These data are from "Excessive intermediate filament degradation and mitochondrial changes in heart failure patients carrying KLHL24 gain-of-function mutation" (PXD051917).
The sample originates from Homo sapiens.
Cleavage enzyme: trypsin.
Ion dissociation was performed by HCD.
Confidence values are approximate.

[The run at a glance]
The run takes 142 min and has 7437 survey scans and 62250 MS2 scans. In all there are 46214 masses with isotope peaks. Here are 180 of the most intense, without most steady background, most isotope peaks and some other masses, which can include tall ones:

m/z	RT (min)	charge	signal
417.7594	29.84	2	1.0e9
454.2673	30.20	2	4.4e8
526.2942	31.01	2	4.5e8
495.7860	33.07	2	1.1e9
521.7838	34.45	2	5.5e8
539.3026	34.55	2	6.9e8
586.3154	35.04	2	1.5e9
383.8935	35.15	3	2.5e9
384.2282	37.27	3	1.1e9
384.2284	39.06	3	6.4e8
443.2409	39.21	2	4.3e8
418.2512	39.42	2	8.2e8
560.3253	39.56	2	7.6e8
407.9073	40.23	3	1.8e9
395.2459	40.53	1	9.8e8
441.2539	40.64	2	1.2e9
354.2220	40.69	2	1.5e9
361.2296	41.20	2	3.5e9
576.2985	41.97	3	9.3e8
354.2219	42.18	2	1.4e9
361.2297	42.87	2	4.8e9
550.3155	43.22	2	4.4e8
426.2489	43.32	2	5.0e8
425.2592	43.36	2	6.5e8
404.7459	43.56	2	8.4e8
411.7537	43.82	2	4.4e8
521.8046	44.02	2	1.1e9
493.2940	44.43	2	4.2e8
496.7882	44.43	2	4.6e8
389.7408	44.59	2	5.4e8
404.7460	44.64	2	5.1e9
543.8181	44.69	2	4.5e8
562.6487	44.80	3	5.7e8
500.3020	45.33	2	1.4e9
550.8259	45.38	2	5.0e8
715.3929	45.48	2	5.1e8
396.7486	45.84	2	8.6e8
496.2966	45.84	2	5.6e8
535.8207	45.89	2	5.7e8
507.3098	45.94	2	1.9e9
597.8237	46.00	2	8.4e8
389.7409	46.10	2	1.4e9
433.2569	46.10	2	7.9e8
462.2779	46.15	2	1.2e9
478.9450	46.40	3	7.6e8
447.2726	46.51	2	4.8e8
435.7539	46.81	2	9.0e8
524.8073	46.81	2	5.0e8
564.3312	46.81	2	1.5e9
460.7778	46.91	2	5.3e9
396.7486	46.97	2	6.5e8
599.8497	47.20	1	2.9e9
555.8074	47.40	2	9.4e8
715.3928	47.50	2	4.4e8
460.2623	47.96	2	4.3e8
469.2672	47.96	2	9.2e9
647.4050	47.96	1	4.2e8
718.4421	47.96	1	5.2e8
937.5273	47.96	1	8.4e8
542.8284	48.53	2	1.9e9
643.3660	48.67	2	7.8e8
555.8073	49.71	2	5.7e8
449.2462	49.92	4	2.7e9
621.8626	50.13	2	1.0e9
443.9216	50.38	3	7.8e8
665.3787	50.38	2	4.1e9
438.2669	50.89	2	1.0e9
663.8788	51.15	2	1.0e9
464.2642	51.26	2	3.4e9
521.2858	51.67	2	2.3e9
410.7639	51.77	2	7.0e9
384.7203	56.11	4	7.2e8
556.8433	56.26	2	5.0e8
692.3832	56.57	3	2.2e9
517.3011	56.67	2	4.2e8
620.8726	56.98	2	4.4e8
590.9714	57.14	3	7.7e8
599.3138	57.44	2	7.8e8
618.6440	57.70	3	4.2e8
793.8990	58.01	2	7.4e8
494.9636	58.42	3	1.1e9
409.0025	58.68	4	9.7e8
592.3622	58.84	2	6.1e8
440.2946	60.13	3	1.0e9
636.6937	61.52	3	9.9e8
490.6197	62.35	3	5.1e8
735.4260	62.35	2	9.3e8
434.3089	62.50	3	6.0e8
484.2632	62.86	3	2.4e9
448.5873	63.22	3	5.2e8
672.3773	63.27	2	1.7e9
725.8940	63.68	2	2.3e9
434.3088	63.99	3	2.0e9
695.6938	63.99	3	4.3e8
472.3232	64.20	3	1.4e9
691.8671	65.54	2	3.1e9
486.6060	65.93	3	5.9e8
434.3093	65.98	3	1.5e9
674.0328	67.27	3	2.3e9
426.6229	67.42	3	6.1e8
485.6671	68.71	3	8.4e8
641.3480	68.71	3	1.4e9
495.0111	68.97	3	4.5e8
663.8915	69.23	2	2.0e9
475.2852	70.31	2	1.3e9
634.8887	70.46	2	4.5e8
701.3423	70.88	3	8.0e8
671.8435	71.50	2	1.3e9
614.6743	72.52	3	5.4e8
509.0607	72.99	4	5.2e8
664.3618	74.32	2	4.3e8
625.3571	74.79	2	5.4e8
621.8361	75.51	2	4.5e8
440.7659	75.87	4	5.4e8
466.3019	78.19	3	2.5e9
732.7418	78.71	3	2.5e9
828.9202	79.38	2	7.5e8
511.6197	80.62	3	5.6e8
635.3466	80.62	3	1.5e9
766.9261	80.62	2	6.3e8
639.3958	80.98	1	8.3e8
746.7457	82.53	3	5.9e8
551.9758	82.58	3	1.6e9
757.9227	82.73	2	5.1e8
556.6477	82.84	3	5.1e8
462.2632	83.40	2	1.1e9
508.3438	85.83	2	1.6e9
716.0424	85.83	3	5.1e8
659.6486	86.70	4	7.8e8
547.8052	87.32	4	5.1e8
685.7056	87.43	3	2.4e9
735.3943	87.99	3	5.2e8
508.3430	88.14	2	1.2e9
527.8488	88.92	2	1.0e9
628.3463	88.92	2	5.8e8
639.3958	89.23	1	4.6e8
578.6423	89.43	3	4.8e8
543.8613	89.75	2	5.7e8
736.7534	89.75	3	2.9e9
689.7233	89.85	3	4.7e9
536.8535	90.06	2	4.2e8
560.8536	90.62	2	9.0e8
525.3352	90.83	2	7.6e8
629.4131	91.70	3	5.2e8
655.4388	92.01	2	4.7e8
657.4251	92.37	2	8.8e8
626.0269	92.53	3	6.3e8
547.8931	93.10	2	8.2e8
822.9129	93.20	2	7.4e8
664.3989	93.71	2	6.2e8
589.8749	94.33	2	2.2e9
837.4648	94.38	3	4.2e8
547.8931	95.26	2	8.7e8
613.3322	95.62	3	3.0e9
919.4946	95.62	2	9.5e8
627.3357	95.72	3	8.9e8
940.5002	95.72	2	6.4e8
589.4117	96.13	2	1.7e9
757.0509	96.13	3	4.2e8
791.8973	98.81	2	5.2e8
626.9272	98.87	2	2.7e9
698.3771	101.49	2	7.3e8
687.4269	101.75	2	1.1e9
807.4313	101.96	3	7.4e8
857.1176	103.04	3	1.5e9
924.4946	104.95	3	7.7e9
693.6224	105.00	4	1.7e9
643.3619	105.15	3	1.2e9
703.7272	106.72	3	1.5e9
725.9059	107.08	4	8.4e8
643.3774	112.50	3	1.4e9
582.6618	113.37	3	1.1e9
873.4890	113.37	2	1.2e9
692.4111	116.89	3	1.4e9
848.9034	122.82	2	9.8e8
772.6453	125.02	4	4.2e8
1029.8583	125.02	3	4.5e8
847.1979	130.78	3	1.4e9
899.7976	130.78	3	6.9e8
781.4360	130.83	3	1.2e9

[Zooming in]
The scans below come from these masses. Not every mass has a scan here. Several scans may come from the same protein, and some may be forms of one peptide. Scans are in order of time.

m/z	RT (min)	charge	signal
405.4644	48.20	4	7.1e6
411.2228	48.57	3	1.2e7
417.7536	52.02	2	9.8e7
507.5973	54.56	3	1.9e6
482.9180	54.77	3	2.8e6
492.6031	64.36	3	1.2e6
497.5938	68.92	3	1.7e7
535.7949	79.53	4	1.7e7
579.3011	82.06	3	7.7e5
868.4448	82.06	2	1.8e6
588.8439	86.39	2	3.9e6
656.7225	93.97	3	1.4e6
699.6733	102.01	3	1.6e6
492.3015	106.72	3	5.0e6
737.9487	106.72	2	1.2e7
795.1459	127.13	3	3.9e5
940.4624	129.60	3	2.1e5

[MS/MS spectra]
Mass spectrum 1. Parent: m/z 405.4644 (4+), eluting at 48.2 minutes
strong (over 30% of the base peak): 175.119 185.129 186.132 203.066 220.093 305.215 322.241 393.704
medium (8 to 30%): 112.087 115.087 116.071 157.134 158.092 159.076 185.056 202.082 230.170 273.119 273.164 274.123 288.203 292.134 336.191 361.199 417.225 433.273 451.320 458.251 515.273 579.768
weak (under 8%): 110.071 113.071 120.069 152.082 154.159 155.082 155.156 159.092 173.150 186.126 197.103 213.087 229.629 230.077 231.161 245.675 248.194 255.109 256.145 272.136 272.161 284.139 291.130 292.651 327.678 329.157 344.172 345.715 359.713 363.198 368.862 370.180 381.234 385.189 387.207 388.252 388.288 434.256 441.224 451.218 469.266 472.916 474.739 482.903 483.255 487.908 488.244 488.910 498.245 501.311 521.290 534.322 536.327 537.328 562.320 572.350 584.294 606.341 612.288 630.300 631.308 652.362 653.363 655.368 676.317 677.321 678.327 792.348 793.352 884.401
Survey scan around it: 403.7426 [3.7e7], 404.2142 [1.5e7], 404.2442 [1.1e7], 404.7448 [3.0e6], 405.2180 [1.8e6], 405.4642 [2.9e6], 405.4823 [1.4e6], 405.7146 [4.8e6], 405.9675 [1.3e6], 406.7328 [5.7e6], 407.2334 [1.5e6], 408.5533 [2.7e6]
Peak labels: 175.119 [y1], 361.199 [y2], 458.251 [y3], 229.629 [y3 2+], 515.273 [y4], 336.191 [y5 2+], 393.704 [y6 2+], 451.218 [y7 2+], 579.768 [y10 2+], 231.161 [b1 2+], 359.713 [b4 2+], 417.225 [b5 2+], 474.739 [b6 2+], 368.862 [b7 3+], 158.092 [y1-NH3], 344.172 [y2-NH3], 441.224 [y3-NH3], 498.245 [y4-NH3], 327.678 [y5-NH3 2+], 385.189 [y6-NH3 2+], 884.401 [y7-NH3], 501.311 [b2-NH3], 572.350 [b3-NH3], 329.157 [int(DRG)], 112.087 [imm. R-NH3], 159.092 [imm. W], 305.215 [whole tag]
Possible identities:
* (+304.21)-RGAEDDRGPWR (99%)
Source protein: Eukaryotic translation initiation factor 3 subunit A (EIF3A, Q14152)

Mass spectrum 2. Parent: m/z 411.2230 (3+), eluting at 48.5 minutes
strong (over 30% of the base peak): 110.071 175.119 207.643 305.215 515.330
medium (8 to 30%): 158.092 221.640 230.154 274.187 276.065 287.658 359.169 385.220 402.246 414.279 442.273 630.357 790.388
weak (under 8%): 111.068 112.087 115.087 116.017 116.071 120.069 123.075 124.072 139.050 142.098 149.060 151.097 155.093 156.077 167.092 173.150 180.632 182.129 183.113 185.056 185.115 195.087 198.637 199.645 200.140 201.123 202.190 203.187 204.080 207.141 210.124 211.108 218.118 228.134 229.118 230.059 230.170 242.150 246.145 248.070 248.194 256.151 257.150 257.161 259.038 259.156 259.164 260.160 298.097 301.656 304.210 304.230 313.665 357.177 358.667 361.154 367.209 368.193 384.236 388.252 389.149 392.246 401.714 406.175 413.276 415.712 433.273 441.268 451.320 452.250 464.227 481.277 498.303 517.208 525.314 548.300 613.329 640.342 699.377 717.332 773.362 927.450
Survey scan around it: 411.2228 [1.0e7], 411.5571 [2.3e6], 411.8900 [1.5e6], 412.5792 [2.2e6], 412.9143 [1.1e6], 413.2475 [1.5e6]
Peak labels: 175.119 [y1], 274.187 [y2], 402.246 [y3], 515.330 [y4], 630.357 [y5], 790.388 [y6], 442.273 [b1], 221.640 [b1 2+], 301.656 [b2 2+], 717.332 [b3], 359.169 [b3 2+], 415.712 [b4 2+], 158.092 [y1-NH3], 257.161 [y2-NH3], 384.236 [y3-H2O], 385.220 [y3-NH3], 498.303 [y4-NH3], 613.329 [y5-NH3], 773.362 [y6-NH3], 414.279 [a1], 200.140 [int(QV-CO)], 201.123 [int(DL-CO)], 228.134 [int(QV)], 229.118 [int(DL)], 242.150 [int(LQ)], 248.070 [int(C(+57.02)D-CO)], 276.065 [int(C(+57.02)D)], 357.177 [int(DLQ)], 389.149 [int(C(+57.02)DL)], 517.208 [int(C(+57.02)DLQ)], 110.071 [imm. H], 112.087 [imm. R-NH3], 305.215 [whole tag]
Possible identities:
* (+304.21)-HC(+57.02)DLQVR (99%)
Source protein: Eukaryotic translation initiation factor 3 subunit A (EIF3A, Q14152)

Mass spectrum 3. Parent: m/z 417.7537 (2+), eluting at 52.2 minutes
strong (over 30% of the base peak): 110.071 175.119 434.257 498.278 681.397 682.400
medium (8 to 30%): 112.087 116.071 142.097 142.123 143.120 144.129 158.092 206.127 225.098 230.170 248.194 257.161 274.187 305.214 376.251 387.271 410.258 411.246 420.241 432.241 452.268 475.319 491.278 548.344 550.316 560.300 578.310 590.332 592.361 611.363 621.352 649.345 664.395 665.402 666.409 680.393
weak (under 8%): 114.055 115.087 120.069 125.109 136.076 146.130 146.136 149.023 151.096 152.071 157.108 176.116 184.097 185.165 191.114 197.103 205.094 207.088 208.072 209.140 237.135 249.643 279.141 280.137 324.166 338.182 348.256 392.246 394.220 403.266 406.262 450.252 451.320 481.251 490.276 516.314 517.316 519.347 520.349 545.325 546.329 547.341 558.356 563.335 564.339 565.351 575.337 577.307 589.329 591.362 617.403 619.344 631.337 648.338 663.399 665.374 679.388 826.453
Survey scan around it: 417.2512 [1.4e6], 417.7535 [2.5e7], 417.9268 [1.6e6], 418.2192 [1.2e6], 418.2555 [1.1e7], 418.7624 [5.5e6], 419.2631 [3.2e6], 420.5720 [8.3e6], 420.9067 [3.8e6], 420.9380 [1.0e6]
Peak labels: -
Possible identities: no reliable match

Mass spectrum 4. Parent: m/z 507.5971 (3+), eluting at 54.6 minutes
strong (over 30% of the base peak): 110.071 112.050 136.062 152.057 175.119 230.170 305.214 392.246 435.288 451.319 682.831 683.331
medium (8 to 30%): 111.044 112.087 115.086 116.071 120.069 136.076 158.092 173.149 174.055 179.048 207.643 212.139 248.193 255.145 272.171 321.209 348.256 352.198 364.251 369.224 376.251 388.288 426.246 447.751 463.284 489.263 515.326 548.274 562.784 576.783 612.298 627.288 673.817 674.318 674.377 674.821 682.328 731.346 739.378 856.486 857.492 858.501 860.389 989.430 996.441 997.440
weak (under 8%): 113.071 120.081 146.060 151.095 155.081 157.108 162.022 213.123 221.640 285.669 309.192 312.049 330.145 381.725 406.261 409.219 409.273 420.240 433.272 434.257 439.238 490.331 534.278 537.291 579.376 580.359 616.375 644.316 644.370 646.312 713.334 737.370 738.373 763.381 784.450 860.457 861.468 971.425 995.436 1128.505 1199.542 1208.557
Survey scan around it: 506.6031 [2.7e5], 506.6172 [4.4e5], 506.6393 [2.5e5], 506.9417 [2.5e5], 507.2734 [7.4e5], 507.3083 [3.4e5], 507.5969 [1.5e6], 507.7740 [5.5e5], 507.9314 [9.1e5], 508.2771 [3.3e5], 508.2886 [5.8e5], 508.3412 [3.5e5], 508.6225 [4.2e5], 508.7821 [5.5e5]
Peak labels: 175.119 [y1], 272.171 [y2], 369.224 [y3], 426.246 [y4], 644.316 [y5], 731.346 [y6], 860.389 [y7], 989.430 [y8], 376.251 [b1], 439.238 [b5 2+], 548.274 [b6 2+], 576.783 [b7 2+], 157.108 [y1-H2O], 158.092 [y1-NH3], 255.145 [y2-NH3], 352.198 [y3-NH3], 409.219 [y4-NH3], 627.288 [y5-NH3], 713.334 [y6-H2O], 971.425 [y8-H2O], 1128.505 [y9-NH3], 515.326 [b2-NH3], 644.370 [b3-NH3], 348.256 [a1], 112.087 [imm. R-NH3], 305.214 [whole tag]
Possible identities:
* (+304.21)-AREESW(+31.99)GPPR (90%)
Source protein: Eukaryotic translation initiation factor 3 subunit A (EIF3A, Q14152)

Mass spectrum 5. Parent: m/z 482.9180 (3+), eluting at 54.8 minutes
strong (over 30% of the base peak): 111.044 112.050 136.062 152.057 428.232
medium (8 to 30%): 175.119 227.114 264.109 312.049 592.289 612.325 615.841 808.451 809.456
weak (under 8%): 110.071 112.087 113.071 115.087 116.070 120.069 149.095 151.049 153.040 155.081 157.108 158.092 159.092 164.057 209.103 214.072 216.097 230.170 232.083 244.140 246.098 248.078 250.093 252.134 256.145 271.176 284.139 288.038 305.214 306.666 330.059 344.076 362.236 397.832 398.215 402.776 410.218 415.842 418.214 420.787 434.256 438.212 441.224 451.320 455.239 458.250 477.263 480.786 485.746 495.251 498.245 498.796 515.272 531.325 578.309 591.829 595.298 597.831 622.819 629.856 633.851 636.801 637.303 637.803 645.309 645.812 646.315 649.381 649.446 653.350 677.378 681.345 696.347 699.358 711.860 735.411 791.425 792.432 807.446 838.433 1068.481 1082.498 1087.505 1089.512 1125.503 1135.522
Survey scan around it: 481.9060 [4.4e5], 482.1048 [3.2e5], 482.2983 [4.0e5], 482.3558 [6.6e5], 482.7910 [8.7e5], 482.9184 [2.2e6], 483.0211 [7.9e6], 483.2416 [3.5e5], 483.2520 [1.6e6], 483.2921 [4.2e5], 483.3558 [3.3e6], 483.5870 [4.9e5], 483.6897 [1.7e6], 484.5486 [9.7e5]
Peak labels: 175.119 [y1], 458.250 [y3], 515.272 [y4], 612.325 [y5], 306.666 [y5 2+], 428.232 [y7 2+], 485.746 [y8 2+], 362.236 [b1], 477.263 [b2], 592.289 [b3], 418.214 [b5 2+], 495.251 [b7 2+], 157.108 [y1-H2O], 158.092 [y1-NH3], 441.224 [y3-NH3], 498.245 [y4-NH3], 595.298 [y5-NH3], 838.433 [y7-NH3], 1068.481 [y9-NH3], 252.134 [int(PGP)], 398.215 [int(SRPG)], 438.212 [int(PGPW)], 112.087 [imm. R-NH3], 159.092 [imm. W], 305.214 [whole tag]
Possible identities:
* (+304.21)-GDDSRPGPWR (98%)
Source protein: Eukaryotic translation initiation factor 3 subunit A (EIF3A, Q14152)

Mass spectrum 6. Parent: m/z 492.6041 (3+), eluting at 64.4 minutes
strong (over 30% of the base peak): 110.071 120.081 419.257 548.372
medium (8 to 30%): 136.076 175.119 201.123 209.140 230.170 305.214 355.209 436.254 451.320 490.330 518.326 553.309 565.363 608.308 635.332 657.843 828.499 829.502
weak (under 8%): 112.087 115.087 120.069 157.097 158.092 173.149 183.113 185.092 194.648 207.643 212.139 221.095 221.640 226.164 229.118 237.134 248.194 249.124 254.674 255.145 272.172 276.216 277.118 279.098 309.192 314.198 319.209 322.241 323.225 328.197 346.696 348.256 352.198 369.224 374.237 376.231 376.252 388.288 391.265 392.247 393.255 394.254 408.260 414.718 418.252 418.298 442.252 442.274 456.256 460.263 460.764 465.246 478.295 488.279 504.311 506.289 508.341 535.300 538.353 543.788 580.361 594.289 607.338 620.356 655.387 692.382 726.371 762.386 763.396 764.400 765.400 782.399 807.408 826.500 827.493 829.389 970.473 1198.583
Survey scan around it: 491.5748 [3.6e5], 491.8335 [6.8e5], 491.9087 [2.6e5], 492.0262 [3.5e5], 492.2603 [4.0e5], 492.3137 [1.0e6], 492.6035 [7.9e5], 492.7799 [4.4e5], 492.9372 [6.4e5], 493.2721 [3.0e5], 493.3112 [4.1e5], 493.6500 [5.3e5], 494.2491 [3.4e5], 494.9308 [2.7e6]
Peak labels: 451.320 [y1], 226.164 [y1 2+], 508.341 [y2], 254.674 [y2 2+], 565.363 [y3], 419.257 [b1], 506.289 [b2], 635.332 [b3], 782.399 [b4], 490.330 [y2-H2O], 488.279 [b2-H2O], 391.265 [a1], 478.295 [a2], 607.338 [a3], 120.081 [imm. F], 305.214 [whole tag]
Possible identities:
* (+304.21)-NSEFEGGK(+304.21) (99%)
Source protein: Nuclear pore complex protein Nup88 (NUP88, Q99567)

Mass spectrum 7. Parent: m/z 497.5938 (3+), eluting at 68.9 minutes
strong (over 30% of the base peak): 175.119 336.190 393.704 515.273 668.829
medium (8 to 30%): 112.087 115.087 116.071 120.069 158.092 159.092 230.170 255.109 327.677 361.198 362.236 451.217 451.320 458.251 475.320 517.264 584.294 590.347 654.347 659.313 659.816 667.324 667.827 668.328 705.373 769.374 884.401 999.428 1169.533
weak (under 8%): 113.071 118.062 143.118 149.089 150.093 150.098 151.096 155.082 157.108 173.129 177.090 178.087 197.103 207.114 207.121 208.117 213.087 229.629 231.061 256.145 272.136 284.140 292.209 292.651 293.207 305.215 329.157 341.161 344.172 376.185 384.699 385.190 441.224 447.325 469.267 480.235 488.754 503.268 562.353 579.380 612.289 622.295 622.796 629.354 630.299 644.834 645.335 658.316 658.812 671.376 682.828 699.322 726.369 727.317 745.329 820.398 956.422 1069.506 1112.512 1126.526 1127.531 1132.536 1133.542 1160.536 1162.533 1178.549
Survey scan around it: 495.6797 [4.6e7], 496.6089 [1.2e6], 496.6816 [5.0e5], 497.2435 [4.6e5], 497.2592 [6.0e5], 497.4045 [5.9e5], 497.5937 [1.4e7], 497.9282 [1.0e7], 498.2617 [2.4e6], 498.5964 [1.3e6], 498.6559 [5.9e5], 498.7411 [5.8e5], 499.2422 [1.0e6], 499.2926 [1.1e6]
Peak labels: 175.119 [y1], 361.198 [y2], 458.251 [y3], 229.629 [y3 2+], 515.273 [y4], 671.376 [y5], 336.190 [y5 2+], 393.704 [y6 2+], 451.217 [y7 2+], 362.236 [b1], 475.320 [b2], 590.347 [b3], 705.373 [b4], 820.398 [b5], 488.754 [b6 2+], 517.264 [b7 2+], 157.108 [y1-H2O], 158.092 [y1-NH3], 344.172 [y2-NH3], 441.224 [y3-NH3], 654.347 [y5-NH3], 327.677 [y5-NH3 2+], 769.374 [y6-NH3], 384.699 [y6-H2O 2+], 385.190 [y6-NH3 2+], 884.401 [y7-NH3], 999.428 [y8-NH3], 1112.512 [y9-NH3], 447.325 [a2], 562.353 [a3], 155.082 [int(GP)], 231.061 [int(DD)], 256.145 [int(PW-CO)], 272.136 [int(DR)], 284.140 [int(PW)], 329.157 [int(DRG)], 341.161 [int(GPW)], 112.087 [imm. R-NH3], 159.092 [imm. W], 305.215 [whole tag]
Possible identities:
* (+304.21)-GLDDDRGPWR (99%)
Source protein: Eukaryotic translation initiation factor 3 subunit A (EIF3A, Q14152)

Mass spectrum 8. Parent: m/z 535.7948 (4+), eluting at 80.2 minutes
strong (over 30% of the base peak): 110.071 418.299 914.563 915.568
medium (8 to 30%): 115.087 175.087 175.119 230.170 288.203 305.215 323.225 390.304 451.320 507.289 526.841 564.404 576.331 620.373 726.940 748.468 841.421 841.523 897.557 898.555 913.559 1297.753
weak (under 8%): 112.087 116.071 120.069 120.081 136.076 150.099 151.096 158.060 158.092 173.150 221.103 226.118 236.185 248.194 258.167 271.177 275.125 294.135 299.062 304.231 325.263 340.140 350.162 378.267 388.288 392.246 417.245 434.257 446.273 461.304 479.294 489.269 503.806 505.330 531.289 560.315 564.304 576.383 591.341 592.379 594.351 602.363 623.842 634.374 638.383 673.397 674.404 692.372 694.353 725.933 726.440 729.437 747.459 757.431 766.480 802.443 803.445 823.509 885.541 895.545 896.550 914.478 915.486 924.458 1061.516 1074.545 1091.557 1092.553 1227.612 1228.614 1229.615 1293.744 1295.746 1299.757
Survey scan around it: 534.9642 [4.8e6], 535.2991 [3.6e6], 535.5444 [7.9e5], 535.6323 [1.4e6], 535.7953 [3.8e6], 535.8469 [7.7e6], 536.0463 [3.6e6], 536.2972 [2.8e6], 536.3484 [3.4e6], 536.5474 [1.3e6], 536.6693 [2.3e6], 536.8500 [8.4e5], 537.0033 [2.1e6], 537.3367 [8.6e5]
Peak labels: 451.320 [y1], 564.304 [y6 2+], 392.246 [b1], 505.330 [b2], 634.374 [b3], 747.459 [b4], 507.289 [b6 2+], 417.245 [y4-H2O 2+], 531.289 [precursor-H2O 4+], 110.071 [imm. H], 112.087 [imm. R-NH3], 120.081 [imm. F], 305.215 [whole tag]
Possible identities:
* (+304.21)-SIELEHFEERDK(+304.21) (95%)
Source protein: Serine/threonine-protein kinase DCLK2 (DCLK2, Q8N568)
Likely interfering peptide: (+304.21)-VGDPQELNGITR, 3+, precursor 534.96. Ions: 175.119 [y1], 446.273 [y4], 461.304 [b2], 560.315 [y5], 576.331 [b3], 673.397 [y6], 802.443 [y7]

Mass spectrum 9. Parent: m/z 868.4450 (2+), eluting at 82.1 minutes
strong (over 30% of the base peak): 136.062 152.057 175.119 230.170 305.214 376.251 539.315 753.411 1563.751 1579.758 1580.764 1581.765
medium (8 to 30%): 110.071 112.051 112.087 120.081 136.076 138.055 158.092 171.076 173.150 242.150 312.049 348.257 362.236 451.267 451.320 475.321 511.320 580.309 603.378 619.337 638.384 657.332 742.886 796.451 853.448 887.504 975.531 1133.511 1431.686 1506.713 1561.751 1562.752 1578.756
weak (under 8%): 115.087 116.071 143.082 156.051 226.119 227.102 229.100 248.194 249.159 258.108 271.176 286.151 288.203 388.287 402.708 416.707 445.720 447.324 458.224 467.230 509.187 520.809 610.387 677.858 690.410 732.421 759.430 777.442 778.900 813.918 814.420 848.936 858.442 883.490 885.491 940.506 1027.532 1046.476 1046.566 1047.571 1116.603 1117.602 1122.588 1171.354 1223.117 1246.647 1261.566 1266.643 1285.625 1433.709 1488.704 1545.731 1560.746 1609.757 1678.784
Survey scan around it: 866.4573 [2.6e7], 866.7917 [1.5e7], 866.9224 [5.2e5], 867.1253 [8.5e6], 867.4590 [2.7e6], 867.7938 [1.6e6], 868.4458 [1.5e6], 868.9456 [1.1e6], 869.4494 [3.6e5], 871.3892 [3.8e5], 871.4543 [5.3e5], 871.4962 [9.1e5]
Peak labels: 175.119 [y1], 288.203 [y2], 451.267 [y3], 580.309 [y4], 1046.476 [y8], 1133.511 [y9], 1261.566 [y10], 362.236 [b1], 475.321 [b2], 603.378 [b3], 690.410 [b4], 777.442 [b5], 940.506 [b6], 1027.532 [b7], 1285.625 [b9], 158.092 [y1-NH3], 271.176 [y2-NH3], 759.430 [b5-H2O], 447.324 [a2], 112.087 [imm. R-NH3], 136.076 [imm. Y], 305.214 [whole tag]
Possible identities:
* (+304.21)-GLQSSYSEEYLR (99%)
Source protein: Receptor for retinol uptake STRA6 (STRA6, Q9BX79)

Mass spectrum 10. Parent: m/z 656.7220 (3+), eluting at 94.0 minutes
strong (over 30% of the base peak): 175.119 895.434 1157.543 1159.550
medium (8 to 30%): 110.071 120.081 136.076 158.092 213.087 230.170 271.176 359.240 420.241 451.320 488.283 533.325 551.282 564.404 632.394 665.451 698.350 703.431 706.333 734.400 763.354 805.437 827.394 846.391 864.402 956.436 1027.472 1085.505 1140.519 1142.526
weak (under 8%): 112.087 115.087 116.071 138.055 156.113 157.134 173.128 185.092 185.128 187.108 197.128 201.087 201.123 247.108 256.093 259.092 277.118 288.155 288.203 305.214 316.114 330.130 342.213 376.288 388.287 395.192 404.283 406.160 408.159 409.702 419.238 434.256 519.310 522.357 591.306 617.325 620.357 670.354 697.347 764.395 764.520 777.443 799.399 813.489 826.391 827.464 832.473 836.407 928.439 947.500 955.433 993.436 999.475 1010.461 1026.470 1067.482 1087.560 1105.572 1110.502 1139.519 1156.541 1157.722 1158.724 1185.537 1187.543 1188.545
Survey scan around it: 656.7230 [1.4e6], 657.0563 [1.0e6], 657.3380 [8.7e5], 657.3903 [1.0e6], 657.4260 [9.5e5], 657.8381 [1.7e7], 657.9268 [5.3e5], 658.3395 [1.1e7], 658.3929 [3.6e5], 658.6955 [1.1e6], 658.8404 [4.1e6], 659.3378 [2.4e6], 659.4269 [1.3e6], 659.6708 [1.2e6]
Peak labels: 451.320 [y1], 564.404 [y2], 665.451 [y3], 764.520 [y4], 434.256 [b1], 533.325 [b2], 632.394 [b3], 703.431 [b4], 832.473 [b5], 947.500 [b6], 1105.572 [b8], 1087.560 [b8-H2O], 305.214 [whole tag]
Possible identities:
* (+304.21)-EVVAEDGTVVTIK(+304.21) (90%)
Source protein: Kelch domain-containing protein 4 (KLHDC4, Q8TBB5)

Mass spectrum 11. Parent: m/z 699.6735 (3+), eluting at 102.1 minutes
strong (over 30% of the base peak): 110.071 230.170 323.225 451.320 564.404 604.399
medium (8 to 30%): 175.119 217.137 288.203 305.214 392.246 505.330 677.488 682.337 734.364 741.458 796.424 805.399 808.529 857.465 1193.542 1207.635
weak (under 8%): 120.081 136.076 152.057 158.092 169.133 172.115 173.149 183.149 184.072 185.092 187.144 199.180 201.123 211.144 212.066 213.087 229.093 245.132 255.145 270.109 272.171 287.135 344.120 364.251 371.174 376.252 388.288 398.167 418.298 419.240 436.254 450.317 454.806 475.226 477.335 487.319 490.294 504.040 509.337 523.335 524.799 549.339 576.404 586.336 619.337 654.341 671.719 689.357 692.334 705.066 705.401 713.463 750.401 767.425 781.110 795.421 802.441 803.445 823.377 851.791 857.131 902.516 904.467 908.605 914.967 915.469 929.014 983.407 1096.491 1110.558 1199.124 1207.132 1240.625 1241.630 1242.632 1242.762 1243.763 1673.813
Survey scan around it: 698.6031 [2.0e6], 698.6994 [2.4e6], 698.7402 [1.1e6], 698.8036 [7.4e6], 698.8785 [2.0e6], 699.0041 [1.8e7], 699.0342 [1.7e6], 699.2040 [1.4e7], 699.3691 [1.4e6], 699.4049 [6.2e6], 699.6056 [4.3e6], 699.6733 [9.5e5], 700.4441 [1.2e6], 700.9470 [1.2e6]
Peak labels: 175.119 [y1], 272.171 [y2], 419.240 [y3], 692.334 [y6], 823.377 [y7], 983.407 [y8], 1096.491 [y9], 1193.542 [y10], 376.252 [b1], 490.294 [b2], 619.337 [b3], 734.364 [b4], 805.399 [b5], 904.467 [b6], 158.092 [y1-NH3], 255.145 [y2-NH3], 120.081 [imm. F], 305.214 [whole tag]
Possible identities:
* (+304.21)-ANEDAVPLC(+57.02)MSADFPR (90%)
Source protein: Alpha-ketoglutarate-dependent dioxygenase FTO (FTO, Q9C0B1)

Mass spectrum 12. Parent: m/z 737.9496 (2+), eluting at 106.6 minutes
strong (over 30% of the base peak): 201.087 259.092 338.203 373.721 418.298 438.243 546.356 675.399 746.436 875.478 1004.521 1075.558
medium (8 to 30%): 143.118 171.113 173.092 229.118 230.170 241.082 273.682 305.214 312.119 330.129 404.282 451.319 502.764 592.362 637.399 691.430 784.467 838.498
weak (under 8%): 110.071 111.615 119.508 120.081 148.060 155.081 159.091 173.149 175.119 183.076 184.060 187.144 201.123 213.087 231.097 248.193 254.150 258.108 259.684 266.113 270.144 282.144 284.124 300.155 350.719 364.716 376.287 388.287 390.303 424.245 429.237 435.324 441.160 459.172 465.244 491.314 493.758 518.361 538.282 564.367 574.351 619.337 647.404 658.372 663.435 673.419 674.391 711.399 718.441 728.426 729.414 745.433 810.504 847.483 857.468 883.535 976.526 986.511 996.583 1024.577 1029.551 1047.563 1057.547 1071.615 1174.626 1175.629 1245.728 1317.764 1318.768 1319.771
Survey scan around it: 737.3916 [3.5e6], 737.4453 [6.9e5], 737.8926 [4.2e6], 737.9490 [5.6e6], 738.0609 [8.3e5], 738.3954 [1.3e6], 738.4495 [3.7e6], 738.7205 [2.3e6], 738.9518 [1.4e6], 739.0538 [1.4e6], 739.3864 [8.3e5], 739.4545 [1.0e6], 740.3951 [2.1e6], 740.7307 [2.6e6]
Peak labels: 451.319 [y1], 637.399 [y2], 784.467 [y3], 883.535 [y4], 1071.615 [y6], 404.282 [b1], 491.314 [b2], 592.362 [b3], 691.430 [b4], 838.498 [b5], 1024.577 [b6], 574.351 [b3-H2O], 673.419 [b4-H2O], 376.287 [a1], 564.367 [a3], 663.435 [a4], 810.504 [a5], 996.583 [a6], 120.081 [imm. F], 159.091 [imm. W], 305.214 [whole tag]
Possible identities:
* (+304.21)-VSTVFWK(+304.21) (90%)
Source protein: Eukaryotic translation initiation factor 3 subunit A (EIF3A, Q14152)

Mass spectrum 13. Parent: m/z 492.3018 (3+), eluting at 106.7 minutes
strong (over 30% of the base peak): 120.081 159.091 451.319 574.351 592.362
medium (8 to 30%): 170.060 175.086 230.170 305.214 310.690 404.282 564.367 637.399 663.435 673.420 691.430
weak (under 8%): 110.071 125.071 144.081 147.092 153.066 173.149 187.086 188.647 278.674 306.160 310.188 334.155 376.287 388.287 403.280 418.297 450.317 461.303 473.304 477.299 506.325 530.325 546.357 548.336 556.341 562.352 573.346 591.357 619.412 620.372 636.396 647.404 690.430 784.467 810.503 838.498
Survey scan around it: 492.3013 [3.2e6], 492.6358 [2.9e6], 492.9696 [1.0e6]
The same neutral mass as scan 12, at another charge and at about the same time. The peaks in common include that scan's b1, b3, b4, b5, y1, y2 and y3.
Peak labels: 451.319 [y1], 637.399 [y2], 784.467 [y3], 404.282 [b1], 592.362 [b3], 691.430 [b4], 838.498 [b5], 620.372 [y2-NH3], 310.690 [y2-NH3 2+], 473.304 [b2-H2O], 574.351 [b3-H2O], 673.420 [b4-H2O], 376.287 [a1], 564.367 [a3], 663.435 [a4], 810.503 [a5], 306.160 [int(FW-CO)], 334.155 [int(FW)], 120.081 [imm. F], 159.091 [imm. W], 305.214 [whole tag]
Possible identities:
* (+304.21)-VSTVFWK(+304.21) (98%)
Source protein: Eukaryotic translation initiation factor 3 subunit A (EIF3A, Q14152)

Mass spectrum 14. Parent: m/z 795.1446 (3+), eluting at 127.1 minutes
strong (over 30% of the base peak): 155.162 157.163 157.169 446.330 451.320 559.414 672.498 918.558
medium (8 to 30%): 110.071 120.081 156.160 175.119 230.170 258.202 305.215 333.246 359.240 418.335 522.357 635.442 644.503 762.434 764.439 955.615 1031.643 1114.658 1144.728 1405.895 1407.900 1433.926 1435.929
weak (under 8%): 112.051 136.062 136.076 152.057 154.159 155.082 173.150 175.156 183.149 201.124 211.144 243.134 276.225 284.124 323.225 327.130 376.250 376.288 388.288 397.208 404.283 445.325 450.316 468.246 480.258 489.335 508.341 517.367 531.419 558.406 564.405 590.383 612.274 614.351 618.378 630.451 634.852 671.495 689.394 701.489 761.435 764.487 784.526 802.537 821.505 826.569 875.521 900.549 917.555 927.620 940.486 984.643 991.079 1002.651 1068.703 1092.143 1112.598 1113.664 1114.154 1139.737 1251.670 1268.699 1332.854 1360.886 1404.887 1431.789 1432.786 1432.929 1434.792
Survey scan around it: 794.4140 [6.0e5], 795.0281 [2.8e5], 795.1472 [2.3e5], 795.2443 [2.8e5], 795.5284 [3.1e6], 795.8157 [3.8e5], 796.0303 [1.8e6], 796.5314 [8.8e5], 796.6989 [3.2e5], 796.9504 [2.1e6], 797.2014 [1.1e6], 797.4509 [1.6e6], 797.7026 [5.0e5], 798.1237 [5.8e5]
Peak labels: 175.119 [y1], 359.240 [y3], 1268.699 [y11], 634.852 [y11 2+], 404.283 [b1], 517.367 [b2], 630.451 [b3], 701.489 [b4], 802.537 [b5], 1002.651 [b7], 940.486 [y8-NH3], 1251.670 [y11-NH3], 784.526 [b5-H2O], 984.643 [b7-H2O], 376.288 [a1], 305.215 [whole tag]
Possible identities:
* (+304.21)-VLLATLSIPITPERTDIAR (85%)
Source protein: Eukaryotic translation initiation factor 3 subunit A (EIF3A, Q14152)

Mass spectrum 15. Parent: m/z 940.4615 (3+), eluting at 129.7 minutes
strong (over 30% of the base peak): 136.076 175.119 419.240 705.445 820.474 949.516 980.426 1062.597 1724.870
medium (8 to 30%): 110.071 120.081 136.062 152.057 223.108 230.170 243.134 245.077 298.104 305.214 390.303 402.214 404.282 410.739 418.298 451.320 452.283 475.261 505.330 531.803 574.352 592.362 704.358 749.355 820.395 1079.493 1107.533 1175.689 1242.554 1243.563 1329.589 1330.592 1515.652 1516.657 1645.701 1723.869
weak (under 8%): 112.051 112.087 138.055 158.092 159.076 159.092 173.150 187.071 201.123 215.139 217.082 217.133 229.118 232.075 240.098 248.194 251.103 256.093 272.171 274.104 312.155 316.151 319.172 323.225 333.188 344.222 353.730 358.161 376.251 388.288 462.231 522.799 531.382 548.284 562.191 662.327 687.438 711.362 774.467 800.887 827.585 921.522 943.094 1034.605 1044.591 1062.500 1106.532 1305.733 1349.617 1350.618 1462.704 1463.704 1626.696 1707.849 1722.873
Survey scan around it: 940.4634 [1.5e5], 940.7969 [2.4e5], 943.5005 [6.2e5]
Peak labels: 175.119 [y1], 419.240 [y3], 548.284 [y4], 662.327 [y5], 749.355 [y6], 820.395 [y7], 980.426 [y8], 1079.493 [y9], 1242.554 [y10], 1329.589 [y11], 1515.652 [y13], 404.282 [b1], 505.330 [b2], 592.362 [b3], 705.445 [b4], 820.474 [b5], 949.516 [b6], 1062.597 [b7], 1175.689 [b8], 158.092 [y1-NH3], 402.214 [y3-NH3], 1626.696 [y14-H2O], 574.352 [b3-H2O], 687.438 [b4-H2O], 1044.591 [b7-H2O], 1722.873 [b13-H2O], 921.522 [a6], 1034.605 [a7], 159.076 [int(AS)], 187.071 [int(EG)], 201.123 [int(SL)], 215.139 [int(EL-CO)], 217.082 [int(ES)], 223.108 [int(SY-CO)], 229.118 [int(LD)], 232.075 [int(C(+57.02)A)], 243.134 [int(EL)], 245.077 [int(DE)], 251.103 [int(SY)], 256.093 [int(GES-H2O)], 274.104 [int(GES)], 316.151 [int(SLD)], 358.161 [int(LDE)], 112.087 [imm. R-NH3], 120.081 [imm. F], 136.076 [imm. Y], 305.214 [whole tag], 1243.563 [y10 M+1]
Possible identities:
* (+304.21)-VTSLDELLEGESYVC(+57.02)ASNEPFR (99%)
Source protein: Serine/threonine-protein kinase DCLK2 (DCLK2, Q8N568)
Likely interfering peptide: (+304.21)-ILGADTSVDLEETGR, 2+, precursor 940.50. Ions: 333.188 [y3], 462.231 [y4], 531.382 [b2], 704.358 [y6], 774.467 [b5], 1106.532 [y10], 1349.617 [y13], 1462.704 [y14]

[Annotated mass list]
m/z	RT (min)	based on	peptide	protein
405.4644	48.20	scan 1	(+304.21)-RGAEDDRGPWR	EIF3A
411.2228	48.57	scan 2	(+304.21)-HC(+57.02)DLQVR	EIF3A
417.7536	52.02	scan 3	unknown	-
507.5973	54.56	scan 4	(+304.21)-AREESW(+31.99)GPPR	EIF3A
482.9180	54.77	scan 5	(+304.21)-GDDSRPGPWR	EIF3A
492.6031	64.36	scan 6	(+304.21)-NSEFEGGK(+304.21)	NUP88
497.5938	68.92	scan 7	(+304.21)-GLDDDRGPWR	EIF3A
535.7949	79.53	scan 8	(+304.21)-SIELEHFEERDK(+304.21)	DCLK2
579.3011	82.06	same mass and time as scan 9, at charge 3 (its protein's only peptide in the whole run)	(+304.21)-GLQSSYSEEYLR	STRA6 (rests on one peptide)
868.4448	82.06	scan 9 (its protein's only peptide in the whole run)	(+304.21)-GLQSSYSEEYLR	STRA6 (rests on one peptide)
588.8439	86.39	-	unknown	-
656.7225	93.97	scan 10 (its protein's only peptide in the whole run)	(+304.21)-EVVAEDGTVVTIK(+304.21)	KLHDC4 (rests on one peptide)
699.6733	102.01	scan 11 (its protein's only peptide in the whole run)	(+304.21)-ANEDAVPLC(+57.02)MSADFPR	FTO (rests on one peptide)
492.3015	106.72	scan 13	(+304.21)-VSTVFWK(+304.21)	EIF3A
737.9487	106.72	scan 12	(+304.21)-VSTVFWK(+304.21)	EIF3A
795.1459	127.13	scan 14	(+304.21)-VLLATLSIPITPERTDIAR	EIF3A
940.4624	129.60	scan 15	(+304.21)-VTSLDELLEGESYVC(+57.02)ASNEPFR	DCLK2

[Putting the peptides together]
- Scans 1, 2, 4, 5, 7, 12, 13 and 14: 7 peptides of Eukaryotic translation initiation factor 3 subunit A (EIF3A, Q14152). These scans cover residues 279-285, 322-340, 477-483, 1112-1121, 1131-1141, 1161-1170 and 1184-1193 of its 1382 residues.
- Scans 8 and 15: 2 peptides of Serine/threonine-protein kinase DCLK2 (DCLK2, Q8N568). These scans cover residues 6-17 and 132-153 of its 766 residues.